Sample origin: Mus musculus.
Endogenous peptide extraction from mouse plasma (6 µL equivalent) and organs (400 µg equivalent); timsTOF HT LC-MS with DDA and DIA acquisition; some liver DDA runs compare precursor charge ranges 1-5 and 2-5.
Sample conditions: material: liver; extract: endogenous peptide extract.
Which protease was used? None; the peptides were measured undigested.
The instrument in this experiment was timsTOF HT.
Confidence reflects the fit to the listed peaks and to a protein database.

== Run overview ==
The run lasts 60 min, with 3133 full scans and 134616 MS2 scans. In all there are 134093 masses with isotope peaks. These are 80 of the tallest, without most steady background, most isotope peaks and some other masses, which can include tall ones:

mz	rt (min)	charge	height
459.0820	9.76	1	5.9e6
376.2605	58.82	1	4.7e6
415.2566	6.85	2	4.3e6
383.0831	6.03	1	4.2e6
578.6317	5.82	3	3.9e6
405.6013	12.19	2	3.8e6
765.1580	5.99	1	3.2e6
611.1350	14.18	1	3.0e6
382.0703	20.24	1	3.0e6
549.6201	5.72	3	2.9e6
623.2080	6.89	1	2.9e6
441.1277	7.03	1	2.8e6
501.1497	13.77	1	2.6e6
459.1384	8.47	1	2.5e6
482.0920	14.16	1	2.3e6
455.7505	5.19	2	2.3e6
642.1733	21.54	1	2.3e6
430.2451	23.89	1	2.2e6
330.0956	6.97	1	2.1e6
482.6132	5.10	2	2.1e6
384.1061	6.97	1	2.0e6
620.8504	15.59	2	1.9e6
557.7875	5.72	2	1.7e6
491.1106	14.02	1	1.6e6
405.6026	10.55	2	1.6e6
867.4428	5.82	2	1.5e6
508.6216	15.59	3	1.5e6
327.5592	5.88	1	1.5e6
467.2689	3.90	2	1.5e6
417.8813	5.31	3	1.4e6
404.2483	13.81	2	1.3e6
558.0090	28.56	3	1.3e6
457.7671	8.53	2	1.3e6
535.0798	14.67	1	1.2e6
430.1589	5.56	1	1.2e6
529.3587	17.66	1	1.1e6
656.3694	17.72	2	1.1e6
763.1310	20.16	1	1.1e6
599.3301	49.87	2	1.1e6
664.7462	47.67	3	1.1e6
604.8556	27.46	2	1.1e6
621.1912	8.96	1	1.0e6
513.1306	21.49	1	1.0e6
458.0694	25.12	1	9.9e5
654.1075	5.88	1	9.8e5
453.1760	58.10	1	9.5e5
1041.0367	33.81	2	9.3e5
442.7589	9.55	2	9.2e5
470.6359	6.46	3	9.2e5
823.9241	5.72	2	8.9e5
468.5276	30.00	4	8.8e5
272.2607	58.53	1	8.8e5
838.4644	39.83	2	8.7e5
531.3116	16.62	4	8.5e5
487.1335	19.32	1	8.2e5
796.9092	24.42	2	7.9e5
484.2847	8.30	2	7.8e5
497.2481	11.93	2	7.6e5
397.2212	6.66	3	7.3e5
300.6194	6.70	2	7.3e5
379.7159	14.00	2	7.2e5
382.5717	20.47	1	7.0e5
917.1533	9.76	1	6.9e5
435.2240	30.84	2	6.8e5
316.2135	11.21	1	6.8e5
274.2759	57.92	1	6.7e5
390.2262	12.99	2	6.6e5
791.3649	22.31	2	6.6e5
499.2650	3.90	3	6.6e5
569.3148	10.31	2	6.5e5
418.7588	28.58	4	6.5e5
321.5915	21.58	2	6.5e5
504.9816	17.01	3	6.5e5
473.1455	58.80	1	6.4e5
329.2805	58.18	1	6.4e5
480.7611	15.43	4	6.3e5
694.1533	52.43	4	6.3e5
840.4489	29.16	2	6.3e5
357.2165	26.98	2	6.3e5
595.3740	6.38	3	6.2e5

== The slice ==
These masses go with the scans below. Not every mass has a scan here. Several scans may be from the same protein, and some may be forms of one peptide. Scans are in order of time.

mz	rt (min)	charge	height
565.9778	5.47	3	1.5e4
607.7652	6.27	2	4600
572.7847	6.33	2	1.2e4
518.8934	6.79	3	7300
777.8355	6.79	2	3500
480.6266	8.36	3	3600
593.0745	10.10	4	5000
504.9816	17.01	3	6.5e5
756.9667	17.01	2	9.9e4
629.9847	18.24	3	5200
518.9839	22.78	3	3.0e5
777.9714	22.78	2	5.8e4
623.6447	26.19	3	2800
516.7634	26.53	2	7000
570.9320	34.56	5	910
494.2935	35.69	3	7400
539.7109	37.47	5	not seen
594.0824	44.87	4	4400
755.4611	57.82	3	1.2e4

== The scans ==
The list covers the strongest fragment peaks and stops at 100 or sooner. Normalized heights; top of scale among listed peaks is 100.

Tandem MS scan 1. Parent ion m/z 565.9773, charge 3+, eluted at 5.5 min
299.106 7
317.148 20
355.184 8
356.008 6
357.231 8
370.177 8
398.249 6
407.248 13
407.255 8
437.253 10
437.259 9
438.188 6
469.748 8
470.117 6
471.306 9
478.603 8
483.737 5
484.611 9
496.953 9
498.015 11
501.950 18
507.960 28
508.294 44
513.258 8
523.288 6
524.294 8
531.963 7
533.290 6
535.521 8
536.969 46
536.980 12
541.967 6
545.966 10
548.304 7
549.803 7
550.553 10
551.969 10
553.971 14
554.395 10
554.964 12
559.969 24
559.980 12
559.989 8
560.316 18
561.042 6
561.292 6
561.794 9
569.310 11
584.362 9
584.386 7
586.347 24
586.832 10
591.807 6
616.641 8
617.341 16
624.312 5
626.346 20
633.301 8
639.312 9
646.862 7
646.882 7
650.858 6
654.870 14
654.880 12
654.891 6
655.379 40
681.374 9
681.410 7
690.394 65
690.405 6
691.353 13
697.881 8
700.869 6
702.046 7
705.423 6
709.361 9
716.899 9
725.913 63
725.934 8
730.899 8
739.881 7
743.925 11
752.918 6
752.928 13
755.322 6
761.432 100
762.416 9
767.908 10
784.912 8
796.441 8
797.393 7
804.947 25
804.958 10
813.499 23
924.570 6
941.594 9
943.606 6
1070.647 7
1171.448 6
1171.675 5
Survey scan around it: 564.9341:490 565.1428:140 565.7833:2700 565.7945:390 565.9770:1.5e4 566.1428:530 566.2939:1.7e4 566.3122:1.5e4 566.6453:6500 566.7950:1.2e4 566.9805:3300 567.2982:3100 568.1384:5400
Best hit: SSAAAHTEKTQIRPAK
Estimated confidence: 0.99
Protein: Glutaryl-CoA dehydrogenase, mitochondrial (Gcdh, Q60759)
Fragment matches:
471.306  y4
584.386  y5
813.499  y7
407.248  y7(2+)
941.594  y8
1070.647  y9
1171.675  y10
586.347  y10(2+)
654.870  y11(2+)
690.394  y12(2+)
725.913  y13(2+)
761.432  y14(2+)
507.960  y14(3+)
804.947  y15(2+)
536.969  y15(3+)
317.148  b4
755.322  b8
691.353  b13(2+)
739.881  b14(2+)
398.249  y7-H2O(2+)
924.570  y8-NH3
681.374  y12-H2O(2+)
716.899  y13-H2O(2+)
752.918  y14-NH3(2+)
796.441  y15-NH3(2+)
370.177  b5-H2O
483.737  b10-H2O(2+)
559.969  p-H2O(3+)
508.294  y14(3+) isotope

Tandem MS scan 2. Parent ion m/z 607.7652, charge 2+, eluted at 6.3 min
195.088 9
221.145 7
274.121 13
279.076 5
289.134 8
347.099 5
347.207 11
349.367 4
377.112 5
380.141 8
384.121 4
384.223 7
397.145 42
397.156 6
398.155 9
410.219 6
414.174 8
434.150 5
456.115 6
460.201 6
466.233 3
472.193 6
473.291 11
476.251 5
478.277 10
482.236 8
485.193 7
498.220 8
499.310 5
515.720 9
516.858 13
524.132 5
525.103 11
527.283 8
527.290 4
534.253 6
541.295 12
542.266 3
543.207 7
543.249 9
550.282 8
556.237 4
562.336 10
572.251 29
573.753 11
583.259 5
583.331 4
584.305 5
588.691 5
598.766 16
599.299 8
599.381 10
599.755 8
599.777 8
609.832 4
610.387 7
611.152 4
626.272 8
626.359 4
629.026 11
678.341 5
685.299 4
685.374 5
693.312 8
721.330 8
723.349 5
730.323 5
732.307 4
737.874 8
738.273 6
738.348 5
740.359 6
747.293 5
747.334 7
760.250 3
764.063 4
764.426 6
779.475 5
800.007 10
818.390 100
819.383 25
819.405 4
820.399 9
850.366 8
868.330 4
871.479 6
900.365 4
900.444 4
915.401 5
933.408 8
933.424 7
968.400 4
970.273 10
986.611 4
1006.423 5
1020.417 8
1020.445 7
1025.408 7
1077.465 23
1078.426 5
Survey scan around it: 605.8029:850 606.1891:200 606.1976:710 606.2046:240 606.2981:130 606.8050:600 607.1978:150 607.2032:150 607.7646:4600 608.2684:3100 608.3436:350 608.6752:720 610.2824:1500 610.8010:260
Best hit: HGSDPGGMETRA
Estimated confidence: 0.99
Protein: Glutaryl-CoA dehydrogenase, mitochondrial (Gcdh, Q60759)
Fragment matches:
347.207  y3
476.251  y4
721.330  y7
818.390  y8
933.408  y9
1020.445  y10
1077.465  y11
195.088  b2
397.145  b4
868.330  b9
485.193  b10(2+)
915.401  y9-H2O
598.766  p-H2O(2+)

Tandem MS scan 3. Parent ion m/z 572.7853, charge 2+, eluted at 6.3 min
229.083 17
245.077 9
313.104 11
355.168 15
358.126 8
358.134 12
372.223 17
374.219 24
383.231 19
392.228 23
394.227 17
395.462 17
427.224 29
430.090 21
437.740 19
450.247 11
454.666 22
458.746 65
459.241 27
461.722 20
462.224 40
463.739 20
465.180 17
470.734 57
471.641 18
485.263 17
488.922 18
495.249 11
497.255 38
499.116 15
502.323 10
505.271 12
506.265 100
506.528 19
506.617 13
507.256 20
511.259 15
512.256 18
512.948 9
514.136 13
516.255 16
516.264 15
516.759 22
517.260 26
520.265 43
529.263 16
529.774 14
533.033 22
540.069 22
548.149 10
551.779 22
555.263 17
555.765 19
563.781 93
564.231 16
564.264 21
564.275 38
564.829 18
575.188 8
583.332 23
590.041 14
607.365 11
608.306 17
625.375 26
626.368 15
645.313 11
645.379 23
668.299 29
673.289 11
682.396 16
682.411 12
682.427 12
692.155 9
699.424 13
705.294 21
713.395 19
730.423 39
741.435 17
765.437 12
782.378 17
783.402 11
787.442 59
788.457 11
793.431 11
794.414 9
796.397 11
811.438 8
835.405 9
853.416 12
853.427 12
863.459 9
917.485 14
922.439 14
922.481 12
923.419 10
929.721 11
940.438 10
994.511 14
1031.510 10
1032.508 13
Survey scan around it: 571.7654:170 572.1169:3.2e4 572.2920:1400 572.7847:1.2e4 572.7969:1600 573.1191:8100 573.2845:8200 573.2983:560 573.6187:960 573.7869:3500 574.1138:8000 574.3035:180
Best hit: (+42.01)-ADEGPRKGSVS
Estimated confidence: 0.99
Protein: Cullin-4A (Cul4a, Q3TCH7)
Fragment matches:
730.423  y7
787.442  y8
394.227  y8(2+)
458.746  y9(2+)
1031.510  y10
516.255  y10(2+)
229.083  b2
358.126  b3
668.299  b6
796.397  b7
853.416  b8
940.438  b9
470.734  b9(2+)
520.265  b10(2+)
713.395  y7-NH3
507.256  y10-H2O(2+)
835.405  b8-H2O
922.439  b9-H2O
923.419  b9-NH3
461.722  b9-H2O(2+)
462.224  b9-NH3(2+)
511.259  b10-H2O(2+)
563.781  p-H2O(2+)
564.275  p-NH3(2+)
372.223  int. KGSV
625.375  int. PRKGSV

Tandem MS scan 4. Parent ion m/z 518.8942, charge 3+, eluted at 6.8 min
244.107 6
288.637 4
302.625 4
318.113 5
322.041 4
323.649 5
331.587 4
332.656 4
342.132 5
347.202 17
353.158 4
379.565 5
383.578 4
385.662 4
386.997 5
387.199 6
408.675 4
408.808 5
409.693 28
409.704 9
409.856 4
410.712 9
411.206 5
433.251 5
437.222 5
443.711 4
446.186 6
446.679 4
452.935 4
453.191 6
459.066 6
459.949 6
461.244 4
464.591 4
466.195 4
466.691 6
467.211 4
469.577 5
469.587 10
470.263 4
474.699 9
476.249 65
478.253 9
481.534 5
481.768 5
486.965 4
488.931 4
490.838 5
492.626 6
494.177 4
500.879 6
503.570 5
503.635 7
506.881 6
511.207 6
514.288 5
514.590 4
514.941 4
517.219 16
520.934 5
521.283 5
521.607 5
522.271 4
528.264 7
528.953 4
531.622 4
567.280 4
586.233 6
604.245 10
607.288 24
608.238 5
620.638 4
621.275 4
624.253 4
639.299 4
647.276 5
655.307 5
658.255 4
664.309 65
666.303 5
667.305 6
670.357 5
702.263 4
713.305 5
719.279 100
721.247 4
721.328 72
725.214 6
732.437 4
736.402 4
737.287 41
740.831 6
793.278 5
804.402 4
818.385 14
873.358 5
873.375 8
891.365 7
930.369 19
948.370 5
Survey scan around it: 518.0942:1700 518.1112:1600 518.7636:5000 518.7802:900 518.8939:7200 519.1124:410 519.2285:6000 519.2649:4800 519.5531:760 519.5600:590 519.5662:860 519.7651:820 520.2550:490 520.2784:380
Relative to scan 2, the neutral mass is about 340.14 Da heavier. Shared peaks include scan 2's y3, y4, y7 and y8. Moved by the same mass: scan 2's b4 to 737.287 (b7 here).
Best hit: EPNHGSDPGGMETRA
Estimated confidence: 0.99
Protein: Glutaryl-CoA dehydrogenase, mitochondrial (Gcdh, Q60759)
Fragment matches:
347.202  y3
476.249  y4
607.288  y5
664.309  y6
332.656  y6(2+)
721.328  y7
818.385  y8
409.693  y8(2+)
467.211  y9(2+)
713.305  y14(2+)
737.287  b7
891.365  b9
446.186  b9(2+)
948.370  b10
474.699  b10(2+)
647.276  y6-NH3
323.649  y6-H2O(2+)
517.219  b5-H2O
604.245  b6-H2O
302.625  b6-H2O(2+)
719.279  b7-H2O
408.675  b8-H2O(2+)
873.358  b9-H2O
930.369  b10-H2O
318.113  int. GME
387.199  int. ETR

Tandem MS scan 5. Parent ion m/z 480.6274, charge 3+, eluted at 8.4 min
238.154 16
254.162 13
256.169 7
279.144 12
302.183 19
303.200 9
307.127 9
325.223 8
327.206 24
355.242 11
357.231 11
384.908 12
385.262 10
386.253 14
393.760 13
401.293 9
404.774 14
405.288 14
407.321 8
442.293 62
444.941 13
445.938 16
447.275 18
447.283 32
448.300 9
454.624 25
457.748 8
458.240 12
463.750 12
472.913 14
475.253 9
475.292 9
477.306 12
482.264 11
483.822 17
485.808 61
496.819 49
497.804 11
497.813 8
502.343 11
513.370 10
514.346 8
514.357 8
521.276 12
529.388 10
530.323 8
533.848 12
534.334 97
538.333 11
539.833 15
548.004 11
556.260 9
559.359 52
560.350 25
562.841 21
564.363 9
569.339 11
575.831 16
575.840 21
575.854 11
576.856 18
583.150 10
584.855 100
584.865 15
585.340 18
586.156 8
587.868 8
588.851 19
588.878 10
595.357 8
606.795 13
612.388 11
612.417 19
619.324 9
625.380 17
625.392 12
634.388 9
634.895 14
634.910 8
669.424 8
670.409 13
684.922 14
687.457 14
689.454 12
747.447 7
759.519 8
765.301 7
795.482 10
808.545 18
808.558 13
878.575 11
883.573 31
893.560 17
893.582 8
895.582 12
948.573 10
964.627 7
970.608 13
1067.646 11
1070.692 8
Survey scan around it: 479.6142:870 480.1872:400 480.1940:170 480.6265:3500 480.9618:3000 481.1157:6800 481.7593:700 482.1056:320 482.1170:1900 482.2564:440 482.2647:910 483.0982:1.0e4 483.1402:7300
Best hit: ATVTPSPVKGKAKVG
Estimated confidence: 0.99
Protein: Nuclear ubiquitous casein and cyclin-dependent kinase substrate 1 (Nucks1, Q80XU3)
Fragment matches:
303.200  y3
502.343  y5
559.359  y6
687.457  y7
393.760  y8(2+)
883.573  y9
442.293  y9(2+)
970.608  y10
485.808  y10(2+)
1067.646  y11
534.334  y11(2+)
584.855  y12(2+)
634.388  y13(2+)
684.922  y14(2+)
569.339  b12(2+)
575.854  y12-H2O(2+)
625.380  y13-H2O(2+)
325.223  int. PVK

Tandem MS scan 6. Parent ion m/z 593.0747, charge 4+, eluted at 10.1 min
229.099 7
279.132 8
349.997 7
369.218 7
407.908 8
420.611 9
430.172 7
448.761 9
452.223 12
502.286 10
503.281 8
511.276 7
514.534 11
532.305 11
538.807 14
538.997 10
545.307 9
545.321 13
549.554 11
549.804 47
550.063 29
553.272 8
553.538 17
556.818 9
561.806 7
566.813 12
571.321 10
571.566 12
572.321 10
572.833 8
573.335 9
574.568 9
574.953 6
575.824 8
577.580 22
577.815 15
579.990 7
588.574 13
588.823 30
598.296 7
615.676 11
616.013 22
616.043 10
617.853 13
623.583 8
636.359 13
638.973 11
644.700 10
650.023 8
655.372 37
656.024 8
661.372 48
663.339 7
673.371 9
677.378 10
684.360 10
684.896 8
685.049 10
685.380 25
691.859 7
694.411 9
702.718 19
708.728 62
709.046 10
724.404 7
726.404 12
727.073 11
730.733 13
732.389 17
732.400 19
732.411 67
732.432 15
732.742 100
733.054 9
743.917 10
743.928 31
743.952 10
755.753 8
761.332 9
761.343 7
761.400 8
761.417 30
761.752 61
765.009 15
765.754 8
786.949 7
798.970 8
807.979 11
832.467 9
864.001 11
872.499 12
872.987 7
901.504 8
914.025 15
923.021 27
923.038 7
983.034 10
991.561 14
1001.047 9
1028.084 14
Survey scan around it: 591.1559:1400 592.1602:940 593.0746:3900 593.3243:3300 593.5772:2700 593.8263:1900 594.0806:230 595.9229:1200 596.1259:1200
Compared with scan 1, the neutral mass is about 673.36 Da heavier. Shifted by that mass, divided by the ion's charge: that scan's y7(2+) to 743.928 (y13(2+) here), y10(2+) to 923.021 (y16(2+) here), y11(2+) to 991.561 (y17(2+) here), y14(3+) to 732.411 (y20(3+) here), y15(3+) to 761.417 (y21(3+) here).
Best hit: SSAAAHTEKTQIRPAKSSRPVF
Estimated confidence: 0.90
Protein: Glutaryl-CoA dehydrogenase, mitochondrial (Gcdh, Q60759)
Fragment matches:
572.833  y10(2+)
743.928  y13(2+)
807.979  y14(2+)
872.499  y15(2+)
923.021  y16(2+)
615.676  y16(3+)
991.561  y17(2+)
661.372  y17(3+)
685.049  y18(3+)
708.728  y19(3+)
732.411  y20(3+)
549.554  y20(4+)
761.417  y21(3+)
684.896  y12-NH3(2+)
798.970  y14-H2O(2+)
914.025  y16-H2O(2+)
983.034  y17-NH3(2+)
588.574  p-H2O(4+)
588.823  p-NH3(4+)
573.335  y10(2+) isotope
616.013  y16(3+) isotope
732.742  y20(3+) isotope
761.752  y21(3+) isotope

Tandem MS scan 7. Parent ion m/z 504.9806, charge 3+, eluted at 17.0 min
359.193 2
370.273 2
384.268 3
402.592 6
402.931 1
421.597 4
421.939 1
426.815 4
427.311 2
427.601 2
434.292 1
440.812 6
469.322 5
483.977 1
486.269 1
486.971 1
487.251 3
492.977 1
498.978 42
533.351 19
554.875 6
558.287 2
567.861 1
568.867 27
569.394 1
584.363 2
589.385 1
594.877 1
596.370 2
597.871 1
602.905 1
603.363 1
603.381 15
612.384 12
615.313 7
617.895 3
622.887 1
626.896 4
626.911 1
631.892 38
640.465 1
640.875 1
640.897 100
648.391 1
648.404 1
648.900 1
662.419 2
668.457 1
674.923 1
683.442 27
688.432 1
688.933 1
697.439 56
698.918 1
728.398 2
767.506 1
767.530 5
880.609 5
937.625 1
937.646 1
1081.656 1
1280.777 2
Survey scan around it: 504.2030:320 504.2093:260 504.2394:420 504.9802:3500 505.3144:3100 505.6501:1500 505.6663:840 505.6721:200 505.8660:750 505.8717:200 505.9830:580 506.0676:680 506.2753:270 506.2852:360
Best hit: AKKRIAVIGAGASGLT
Estimated confidence: 0.99
Protein: Flavin-containing monooxygenase 5 (Fmo5, P97872)
Fragment matches:
668.457  b6
767.530  b7
384.268  b7(2+)
880.609  b8
440.812  b8(2+)
937.625  b9
469.322  b9(2+)
533.351  b11(2+)
568.867  b12(2+)
612.384  b13(2+)
1280.777  b14
640.897  b14(2+)
697.439  b15(2+)
359.193  y4-H2O
487.251  y6-H2O
558.287  y7-H2O
615.313  y8-H2O
728.398  y9-H2O
648.391  y14-H2O(2+)
648.900  y14-NH3(2+)
603.381  b13-H2O(2+)
631.892  b14-H2O(2+)
688.432  b15-H2O(2+)
688.933  b15-NH3(2+)
640.465  a6
498.978  p-H2O(3+)

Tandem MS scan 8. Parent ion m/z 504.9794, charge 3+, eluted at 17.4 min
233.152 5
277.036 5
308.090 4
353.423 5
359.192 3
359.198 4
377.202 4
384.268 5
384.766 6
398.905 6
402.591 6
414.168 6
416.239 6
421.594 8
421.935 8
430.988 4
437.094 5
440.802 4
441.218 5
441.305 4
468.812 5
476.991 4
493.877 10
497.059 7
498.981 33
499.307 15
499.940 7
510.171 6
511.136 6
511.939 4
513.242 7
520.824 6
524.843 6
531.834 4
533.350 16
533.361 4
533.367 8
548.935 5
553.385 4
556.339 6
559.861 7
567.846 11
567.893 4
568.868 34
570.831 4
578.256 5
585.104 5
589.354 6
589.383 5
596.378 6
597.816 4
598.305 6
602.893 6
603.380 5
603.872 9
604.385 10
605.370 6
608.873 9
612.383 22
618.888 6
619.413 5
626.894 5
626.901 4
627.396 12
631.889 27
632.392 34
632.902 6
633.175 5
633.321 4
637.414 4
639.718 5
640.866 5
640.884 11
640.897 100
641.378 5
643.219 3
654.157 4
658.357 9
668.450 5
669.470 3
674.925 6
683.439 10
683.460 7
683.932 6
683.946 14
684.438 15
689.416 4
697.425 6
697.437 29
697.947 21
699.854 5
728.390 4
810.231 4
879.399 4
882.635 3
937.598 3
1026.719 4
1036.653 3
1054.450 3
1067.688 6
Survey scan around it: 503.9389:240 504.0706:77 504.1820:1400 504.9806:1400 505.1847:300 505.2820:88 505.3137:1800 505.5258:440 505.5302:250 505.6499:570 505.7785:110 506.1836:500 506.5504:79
The same precursor as scan 7 and at about the same time. The peaks in common include scan 7's b6, b7(2+), b11(2+), b12(2+), b13(2+), b14(2+) and b15(2+).
Best hit: AKKRIAVIGAGASGLT
Estimated confidence: 0.99
Protein: Flavin-containing monooxygenase 5 (Fmo5, P97872)
Fragment matches:
233.152  y2
377.202  y4
633.321  y8
668.450  b6
384.268  b7(2+)
533.350  b11(2+)
568.868  b12(2+)
612.383  b13(2+)
640.897  b14(2+)
697.437  b15(2+)
359.192  y4-H2O
728.390  y9-H2O
524.843  b11-NH3(2+)
559.861  b12-H2O(2+)
603.380  b13-H2O(2+)
603.872  b13-NH3(2+)
631.889  b14-H2O(2+)
498.981  p-H2O(3+)
499.307  p-NH3(3+)
632.392  b14-H2O(2+) isotope

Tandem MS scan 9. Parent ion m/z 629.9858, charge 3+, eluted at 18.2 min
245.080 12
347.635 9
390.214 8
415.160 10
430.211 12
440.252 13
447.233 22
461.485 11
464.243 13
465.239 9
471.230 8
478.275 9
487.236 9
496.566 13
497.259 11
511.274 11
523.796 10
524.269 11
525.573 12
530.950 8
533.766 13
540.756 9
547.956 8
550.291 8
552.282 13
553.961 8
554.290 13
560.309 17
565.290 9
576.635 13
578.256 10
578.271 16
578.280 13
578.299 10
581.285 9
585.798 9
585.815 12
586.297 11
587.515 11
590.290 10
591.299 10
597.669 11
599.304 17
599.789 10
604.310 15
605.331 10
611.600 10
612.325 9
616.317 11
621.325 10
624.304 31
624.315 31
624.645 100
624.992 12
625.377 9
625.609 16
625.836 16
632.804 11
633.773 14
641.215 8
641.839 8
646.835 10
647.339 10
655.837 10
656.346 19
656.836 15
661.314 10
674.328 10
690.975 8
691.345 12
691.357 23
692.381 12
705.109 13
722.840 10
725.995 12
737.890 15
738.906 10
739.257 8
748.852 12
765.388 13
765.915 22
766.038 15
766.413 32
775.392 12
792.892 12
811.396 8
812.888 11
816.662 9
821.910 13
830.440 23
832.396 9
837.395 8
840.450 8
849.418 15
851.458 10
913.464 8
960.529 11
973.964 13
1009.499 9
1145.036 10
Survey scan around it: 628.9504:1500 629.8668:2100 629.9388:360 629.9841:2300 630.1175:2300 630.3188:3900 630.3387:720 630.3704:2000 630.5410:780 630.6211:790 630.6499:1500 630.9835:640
Best hit: (+42.01)-ADEGPRKGSVSALMGRTN
Estimated confidence: 0.90
Protein: Cullin-4A (Cul4a, Q3TCH7)
Fragment matches:
390.214  y3
447.233  y4
578.271  y5
691.357  y6
849.418  y8
765.915  y15(2+)
830.440  y16(2+)
553.961  y16(3+)
599.304  b12(2+)
655.837  b13(2+)
430.211  y4-NH3
674.328  y6-NH3
832.396  y8-NH3
821.910  y16-NH3(2+)
590.290  b12-H2O(2+)
646.835  b13-H2O(2+)
624.304  p-NH3(3+)
554.290  y16(3+) isotope
647.339  b13-H2O(2+) isotope
766.413  y15(2+) isotope

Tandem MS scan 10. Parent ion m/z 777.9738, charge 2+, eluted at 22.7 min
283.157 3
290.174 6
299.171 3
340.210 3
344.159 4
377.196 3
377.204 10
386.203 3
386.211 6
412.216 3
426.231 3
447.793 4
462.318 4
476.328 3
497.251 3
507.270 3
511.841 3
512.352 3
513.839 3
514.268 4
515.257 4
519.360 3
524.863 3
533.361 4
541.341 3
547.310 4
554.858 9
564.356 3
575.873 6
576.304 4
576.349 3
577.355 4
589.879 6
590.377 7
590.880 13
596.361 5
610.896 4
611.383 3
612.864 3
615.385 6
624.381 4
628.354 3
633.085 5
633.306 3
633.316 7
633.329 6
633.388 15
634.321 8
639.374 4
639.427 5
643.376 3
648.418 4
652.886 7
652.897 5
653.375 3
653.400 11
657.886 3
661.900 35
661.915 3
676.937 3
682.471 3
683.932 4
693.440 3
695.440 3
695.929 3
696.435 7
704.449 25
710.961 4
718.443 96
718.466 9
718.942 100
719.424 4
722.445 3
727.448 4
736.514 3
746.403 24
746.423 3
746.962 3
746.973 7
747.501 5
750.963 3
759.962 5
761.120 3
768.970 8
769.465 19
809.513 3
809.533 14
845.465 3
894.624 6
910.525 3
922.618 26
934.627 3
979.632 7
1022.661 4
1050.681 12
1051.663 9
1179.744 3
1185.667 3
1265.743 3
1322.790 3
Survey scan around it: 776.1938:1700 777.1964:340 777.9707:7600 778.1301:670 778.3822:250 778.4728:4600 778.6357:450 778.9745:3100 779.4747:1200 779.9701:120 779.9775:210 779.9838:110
Relative to scan 7, the neutral mass is about 42.01 Da heavier. Shifted by that mass, divided by the ion's charge: that scan's b7 to 809.533, b8 to 922.618, b9 to 979.632, b12(2+) to 589.879, b13(2+) to 633.388.
Best hit: (+42.01)-AKKRIAVIGAGASGLT
Estimated confidence: 0.99
Protein: Flavin-containing monooxygenase 5 (Fmo5, P97872)
Fragment matches:
290.174  y3
377.204  y4
576.304  y7
633.316  y8
746.403  y9
845.465  y10
639.427  b5
809.533  b7
922.618  b8
979.632  b9
1050.681  b10
589.879  b12(2+)
633.388  b13(2+)
1322.790  b14
661.900  b14(2+)
718.443  b15(2+)
693.440  b6-NH3
624.381  b13-H2O(2+)
652.897  b14-H2O(2+)
653.375  b14-NH3(2+)
894.624  a8
768.970  p-H2O(2+)
769.465  p-NH3(2+)
299.171  int. IGAG
590.377  b12(2+) isotope
718.942  b15(2+) isotope

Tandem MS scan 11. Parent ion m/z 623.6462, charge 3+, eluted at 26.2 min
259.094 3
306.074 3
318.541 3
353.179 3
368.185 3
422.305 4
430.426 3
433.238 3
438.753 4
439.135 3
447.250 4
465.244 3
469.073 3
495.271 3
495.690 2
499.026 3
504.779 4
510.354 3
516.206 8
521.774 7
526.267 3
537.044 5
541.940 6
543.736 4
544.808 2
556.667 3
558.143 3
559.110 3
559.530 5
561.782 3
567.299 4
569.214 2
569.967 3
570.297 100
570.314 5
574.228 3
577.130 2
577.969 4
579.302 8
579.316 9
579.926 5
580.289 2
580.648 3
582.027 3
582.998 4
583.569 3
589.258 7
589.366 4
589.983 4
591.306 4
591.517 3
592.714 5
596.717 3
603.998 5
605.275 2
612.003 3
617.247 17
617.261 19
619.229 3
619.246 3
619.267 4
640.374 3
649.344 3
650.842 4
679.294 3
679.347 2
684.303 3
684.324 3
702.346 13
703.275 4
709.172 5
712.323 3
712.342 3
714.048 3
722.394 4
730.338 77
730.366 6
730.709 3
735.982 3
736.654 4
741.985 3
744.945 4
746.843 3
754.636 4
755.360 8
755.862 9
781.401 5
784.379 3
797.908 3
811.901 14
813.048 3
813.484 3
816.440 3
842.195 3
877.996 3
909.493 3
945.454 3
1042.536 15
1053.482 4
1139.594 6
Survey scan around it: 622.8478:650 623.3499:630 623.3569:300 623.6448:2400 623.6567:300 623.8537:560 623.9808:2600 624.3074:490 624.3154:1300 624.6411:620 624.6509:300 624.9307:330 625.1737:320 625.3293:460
Best hit: ERDDTIPPEYRHLLD
Estimated confidence: 0.99
Protein: Calpastatin (Cast, P51125)
Fragment matches:
816.440  y6
1042.536  y8
521.774  y8(2+)
1139.594  y9
570.297  y9(2+)
516.206  b4
617.247  b5
730.338  b6
1053.482  b9
755.360  b12(2+)
811.901  b13(2+)
561.782  y9-NH3(2+)
712.323  b6-H2O
746.843  b12-NH3(2+)
589.258  a5
702.346  a6
570.314  int. YRHL
755.862  b12(2+) isotope

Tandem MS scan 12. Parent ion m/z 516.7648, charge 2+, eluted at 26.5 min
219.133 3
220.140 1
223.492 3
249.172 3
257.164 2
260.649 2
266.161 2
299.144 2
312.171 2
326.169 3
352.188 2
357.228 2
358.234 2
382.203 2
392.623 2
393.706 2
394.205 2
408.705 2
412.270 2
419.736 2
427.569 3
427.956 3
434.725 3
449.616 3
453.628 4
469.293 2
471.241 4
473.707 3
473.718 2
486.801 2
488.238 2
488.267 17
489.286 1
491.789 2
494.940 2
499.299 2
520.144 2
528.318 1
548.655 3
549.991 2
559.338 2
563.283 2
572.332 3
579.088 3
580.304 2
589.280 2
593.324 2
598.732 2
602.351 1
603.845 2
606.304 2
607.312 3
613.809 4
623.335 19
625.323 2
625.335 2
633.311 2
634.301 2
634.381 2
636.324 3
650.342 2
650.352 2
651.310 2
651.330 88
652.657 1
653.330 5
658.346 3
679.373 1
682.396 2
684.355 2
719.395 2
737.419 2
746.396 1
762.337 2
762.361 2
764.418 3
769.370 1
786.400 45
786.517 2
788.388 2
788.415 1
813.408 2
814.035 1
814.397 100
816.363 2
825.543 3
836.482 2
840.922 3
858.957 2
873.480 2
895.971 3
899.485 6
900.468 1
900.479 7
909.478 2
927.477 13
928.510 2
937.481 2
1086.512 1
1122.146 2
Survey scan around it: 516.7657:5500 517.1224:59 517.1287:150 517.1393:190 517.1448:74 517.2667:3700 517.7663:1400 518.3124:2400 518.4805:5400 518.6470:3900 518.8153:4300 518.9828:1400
Best hit: SRIMYYLS
Estimated confidence: 0.95
Protein: Flavin-containing monooxygenase 5 (Fmo5, P97872)
Fragment matches:
219.133  y2
382.203  y3
357.228  b3
488.267  b4
651.330  b5
326.169  b5(2+)
814.397  b6
927.477  b7
471.241  b4-NH3
633.311  b5-H2O
634.301  b5-NH3
909.478  b7-H2O
623.335  a5
786.400  a6
899.485  a7

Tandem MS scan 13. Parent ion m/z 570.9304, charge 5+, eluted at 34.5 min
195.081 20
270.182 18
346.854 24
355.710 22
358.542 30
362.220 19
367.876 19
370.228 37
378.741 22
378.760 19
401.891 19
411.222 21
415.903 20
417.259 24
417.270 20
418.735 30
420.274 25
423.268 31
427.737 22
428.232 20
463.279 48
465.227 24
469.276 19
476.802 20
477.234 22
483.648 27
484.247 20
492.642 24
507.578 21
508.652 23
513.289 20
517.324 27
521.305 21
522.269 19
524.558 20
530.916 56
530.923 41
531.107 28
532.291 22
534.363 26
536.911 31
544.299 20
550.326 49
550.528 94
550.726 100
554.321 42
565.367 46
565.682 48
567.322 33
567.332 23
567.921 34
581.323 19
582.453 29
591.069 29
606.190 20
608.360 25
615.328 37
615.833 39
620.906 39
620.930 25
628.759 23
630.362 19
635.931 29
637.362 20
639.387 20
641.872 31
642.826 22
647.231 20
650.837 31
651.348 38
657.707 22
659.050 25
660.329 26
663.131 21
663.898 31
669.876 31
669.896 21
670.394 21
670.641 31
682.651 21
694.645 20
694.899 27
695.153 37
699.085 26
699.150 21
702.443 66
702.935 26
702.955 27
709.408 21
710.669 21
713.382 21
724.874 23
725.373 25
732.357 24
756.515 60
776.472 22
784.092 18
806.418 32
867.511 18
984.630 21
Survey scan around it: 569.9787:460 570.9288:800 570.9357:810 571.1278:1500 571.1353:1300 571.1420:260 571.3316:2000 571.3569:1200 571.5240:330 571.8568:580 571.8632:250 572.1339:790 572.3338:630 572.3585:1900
Best hit: RFIHGKDVFEAFYKKDLAKRLLVG
Estimated confidence: 0.90
Protein: Cullin-4A (Cul4a, Q3TCH7)
Fragment matches:
756.515  y7
378.760  y7(2+)
984.630  y9
620.906  y11(2+)
702.443  y12(2+)
417.259  b3
554.321  b4
370.228  b6(2+)
427.737  b7(2+)
615.328  b10(2+)
650.837  b11(2+)
270.182  y3-H2O
867.511  y15-NH3(2+)
418.735  b7-H2O(2+)
567.322  p-H2O(5+)
615.833  b10(2+) isotope

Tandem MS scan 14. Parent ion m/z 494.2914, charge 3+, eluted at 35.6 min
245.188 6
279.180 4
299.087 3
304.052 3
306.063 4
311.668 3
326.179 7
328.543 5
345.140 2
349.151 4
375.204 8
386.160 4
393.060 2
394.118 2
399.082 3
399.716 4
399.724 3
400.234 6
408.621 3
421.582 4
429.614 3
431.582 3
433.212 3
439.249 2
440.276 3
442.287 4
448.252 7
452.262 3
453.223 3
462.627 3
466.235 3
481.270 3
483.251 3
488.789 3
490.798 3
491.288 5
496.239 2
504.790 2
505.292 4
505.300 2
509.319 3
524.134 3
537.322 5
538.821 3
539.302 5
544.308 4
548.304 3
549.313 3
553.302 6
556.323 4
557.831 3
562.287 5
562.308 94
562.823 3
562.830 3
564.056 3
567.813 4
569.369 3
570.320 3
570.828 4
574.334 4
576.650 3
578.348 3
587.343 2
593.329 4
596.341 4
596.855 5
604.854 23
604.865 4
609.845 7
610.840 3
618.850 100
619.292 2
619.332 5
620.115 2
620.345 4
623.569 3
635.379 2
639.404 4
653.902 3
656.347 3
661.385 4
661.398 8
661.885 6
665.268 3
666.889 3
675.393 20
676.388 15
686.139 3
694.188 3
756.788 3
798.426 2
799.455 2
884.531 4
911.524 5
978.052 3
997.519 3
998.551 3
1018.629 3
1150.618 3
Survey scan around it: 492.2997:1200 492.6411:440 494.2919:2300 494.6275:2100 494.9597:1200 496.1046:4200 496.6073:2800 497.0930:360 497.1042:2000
Best hit: RVGKHGYPIDLLL
Estimated confidence: 0.99
Protein: Flavin-containing monooxygenase 5 (Fmo5, P97872)
Fragment matches:
245.188  y2
578.348  b5
635.379  b6
399.724  b7(2+)
448.252  b8(2+)
504.790  b9(2+)
562.308  b10(2+)
618.850  b11(2+)
675.393  b12(2+)
439.249  b8-H2O(2+)
553.302  b10-H2O(2+)
609.845  b11-H2O(2+)

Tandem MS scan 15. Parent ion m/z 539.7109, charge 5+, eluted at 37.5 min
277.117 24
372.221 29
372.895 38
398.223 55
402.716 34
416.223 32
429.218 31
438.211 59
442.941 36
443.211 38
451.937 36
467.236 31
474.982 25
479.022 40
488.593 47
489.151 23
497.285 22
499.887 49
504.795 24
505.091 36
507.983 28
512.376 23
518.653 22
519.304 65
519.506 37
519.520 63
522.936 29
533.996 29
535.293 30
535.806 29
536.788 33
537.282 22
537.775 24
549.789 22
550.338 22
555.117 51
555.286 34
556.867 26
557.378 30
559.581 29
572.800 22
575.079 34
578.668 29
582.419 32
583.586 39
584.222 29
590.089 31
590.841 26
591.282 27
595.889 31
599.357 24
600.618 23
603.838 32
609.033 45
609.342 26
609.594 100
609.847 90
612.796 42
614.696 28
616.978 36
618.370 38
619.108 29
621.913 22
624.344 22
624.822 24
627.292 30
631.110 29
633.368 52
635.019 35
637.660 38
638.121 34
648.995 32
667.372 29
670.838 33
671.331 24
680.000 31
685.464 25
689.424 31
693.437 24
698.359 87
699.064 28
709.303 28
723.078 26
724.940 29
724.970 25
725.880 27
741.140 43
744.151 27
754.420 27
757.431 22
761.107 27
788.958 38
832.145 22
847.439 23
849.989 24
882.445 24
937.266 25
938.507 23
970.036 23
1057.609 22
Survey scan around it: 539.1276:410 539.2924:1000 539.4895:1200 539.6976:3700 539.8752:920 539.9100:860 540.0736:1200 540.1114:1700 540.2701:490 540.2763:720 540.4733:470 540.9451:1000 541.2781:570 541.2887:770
Compared with scan 13, this peptide measures about 156.10 Da lighter. Moved by the same mass, divided by the ion's charge: scan 13's b4 to 398.223 (b3 here), b10(2+) to 537.282 (b9(2+) here), b11(2+) to 572.800 (b10(2+) here).
Best hit: FIHGKDVFEAFYKKDLAKRLLVG
Estimated confidence: 0.90
Protein: Cullin-4A (Cul4a, Q3TCH7)
Fragment matches:
557.378  y5
685.464  y6
556.867  y10(2+)
633.368  y16(3+)
398.223  b3
698.359  b6
537.282  b9(2+)
572.800  b10(2+)
693.437  y12-H2O(2+)
847.439  b14-NH3(2+)

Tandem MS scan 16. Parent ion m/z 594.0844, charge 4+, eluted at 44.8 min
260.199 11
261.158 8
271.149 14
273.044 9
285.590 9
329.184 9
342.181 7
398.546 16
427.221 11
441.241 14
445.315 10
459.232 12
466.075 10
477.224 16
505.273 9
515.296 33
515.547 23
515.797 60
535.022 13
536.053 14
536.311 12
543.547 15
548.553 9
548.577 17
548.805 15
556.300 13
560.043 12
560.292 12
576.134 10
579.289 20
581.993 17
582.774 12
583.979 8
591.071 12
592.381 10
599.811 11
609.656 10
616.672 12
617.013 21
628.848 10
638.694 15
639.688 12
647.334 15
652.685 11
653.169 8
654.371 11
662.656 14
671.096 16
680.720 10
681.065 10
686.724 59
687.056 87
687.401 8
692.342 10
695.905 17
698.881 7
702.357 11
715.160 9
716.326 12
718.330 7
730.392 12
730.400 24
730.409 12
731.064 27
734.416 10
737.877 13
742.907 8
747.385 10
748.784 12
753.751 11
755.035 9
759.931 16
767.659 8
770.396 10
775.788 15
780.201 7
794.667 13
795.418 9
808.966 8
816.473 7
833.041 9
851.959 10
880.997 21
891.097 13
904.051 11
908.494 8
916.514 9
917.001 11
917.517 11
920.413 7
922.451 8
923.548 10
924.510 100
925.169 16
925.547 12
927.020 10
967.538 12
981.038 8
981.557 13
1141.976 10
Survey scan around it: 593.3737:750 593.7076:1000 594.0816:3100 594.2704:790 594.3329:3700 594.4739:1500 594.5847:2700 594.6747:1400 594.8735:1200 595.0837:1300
Best hit: AIMPISELQGRWATQVFKGLK
Estimated confidence: 0.99
Protein: Flavin-containing monooxygenase 5 (Fmo5, P97872)
Fragment matches:
260.199  y2
445.315  y4
592.381  y5
695.905  y12(2+)
759.931  y13(2+)
816.473  y14(2+)
880.997  y15(2+)
924.510  y16(2+)
616.672  y16(3+)
981.038  y17(2+)
654.371  y17(3+)
686.724  y18(3+)
515.296  y18(4+)
730.400  y19(3+)
329.184  int. TQV
427.221  int. PISE
515.547  y18(4+) isotope
617.013  y16(3+) isotope
687.056  y18(3+) isotope

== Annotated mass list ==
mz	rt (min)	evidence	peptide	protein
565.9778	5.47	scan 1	SSAAAHTEKTQIRPAK	Gcdh
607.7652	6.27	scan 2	HGSDPGGMETRA	Gcdh
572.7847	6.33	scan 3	(+42.01)-ADEGPRKGSVS	Cul4a
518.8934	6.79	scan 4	EPNHGSDPGGMETRA	Gcdh
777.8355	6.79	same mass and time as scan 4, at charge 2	EPNHGSDPGGMETRA	Gcdh
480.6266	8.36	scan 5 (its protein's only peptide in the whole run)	ATVTPSPVKGKAKVG	Nucks1 (rests on one peptide)
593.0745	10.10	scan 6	SSAAAHTEKTQIRPAKSSRPVF	Gcdh
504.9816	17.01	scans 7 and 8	AKKRIAVIGAGASGLT	Fmo5
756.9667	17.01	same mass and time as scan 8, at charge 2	AKKRIAVIGAGASGLT	Fmo5
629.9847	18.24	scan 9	(+42.01)-ADEGPRKGSVSALMGRTN	Cul4a
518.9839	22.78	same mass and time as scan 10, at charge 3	(+42.01)-AKKRIAVIGAGASGLT	Fmo5
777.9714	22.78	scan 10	(+42.01)-AKKRIAVIGAGASGLT	Fmo5
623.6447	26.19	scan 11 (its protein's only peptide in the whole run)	ERDDTIPPEYRHLLD	Cast (rests on one peptide)
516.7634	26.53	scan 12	SRIMYYLS	Fmo5
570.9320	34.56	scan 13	RFIHGKDVFEAFYKKDLAKRLLVG	Cul4a
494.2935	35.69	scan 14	RVGKHGYPIDLLL	Fmo5
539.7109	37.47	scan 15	FIHGKDVFEAFYKKDLAKRLLVG	Cul4a
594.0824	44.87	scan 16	AIMPISELQGRWATQVFKGLK	Fmo5
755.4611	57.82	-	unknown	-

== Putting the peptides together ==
- Scans 1, 2, 4 and 6: 4 peptides of Glutaryl-CoA dehydrogenase, mitochondrial (Gcdh, Q60759). These scans cover residues 27-48 and 181-195 of its 438 residues.
- Scans 3, 9, 13 and 15: 4 peptides of Cullin-4A (Cul4a, Q3TCH7). These scans cover residues 2-19 and 441-464 of its 759 residues.
- Scans 7, 8, 10, 12, 14 and 16: 4 peptides of Flavin-containing monooxygenase 5 (Fmo5, P97872). These scans cover residues 2-17, 224-236, 238-245 and 377-397 of its 533 residues.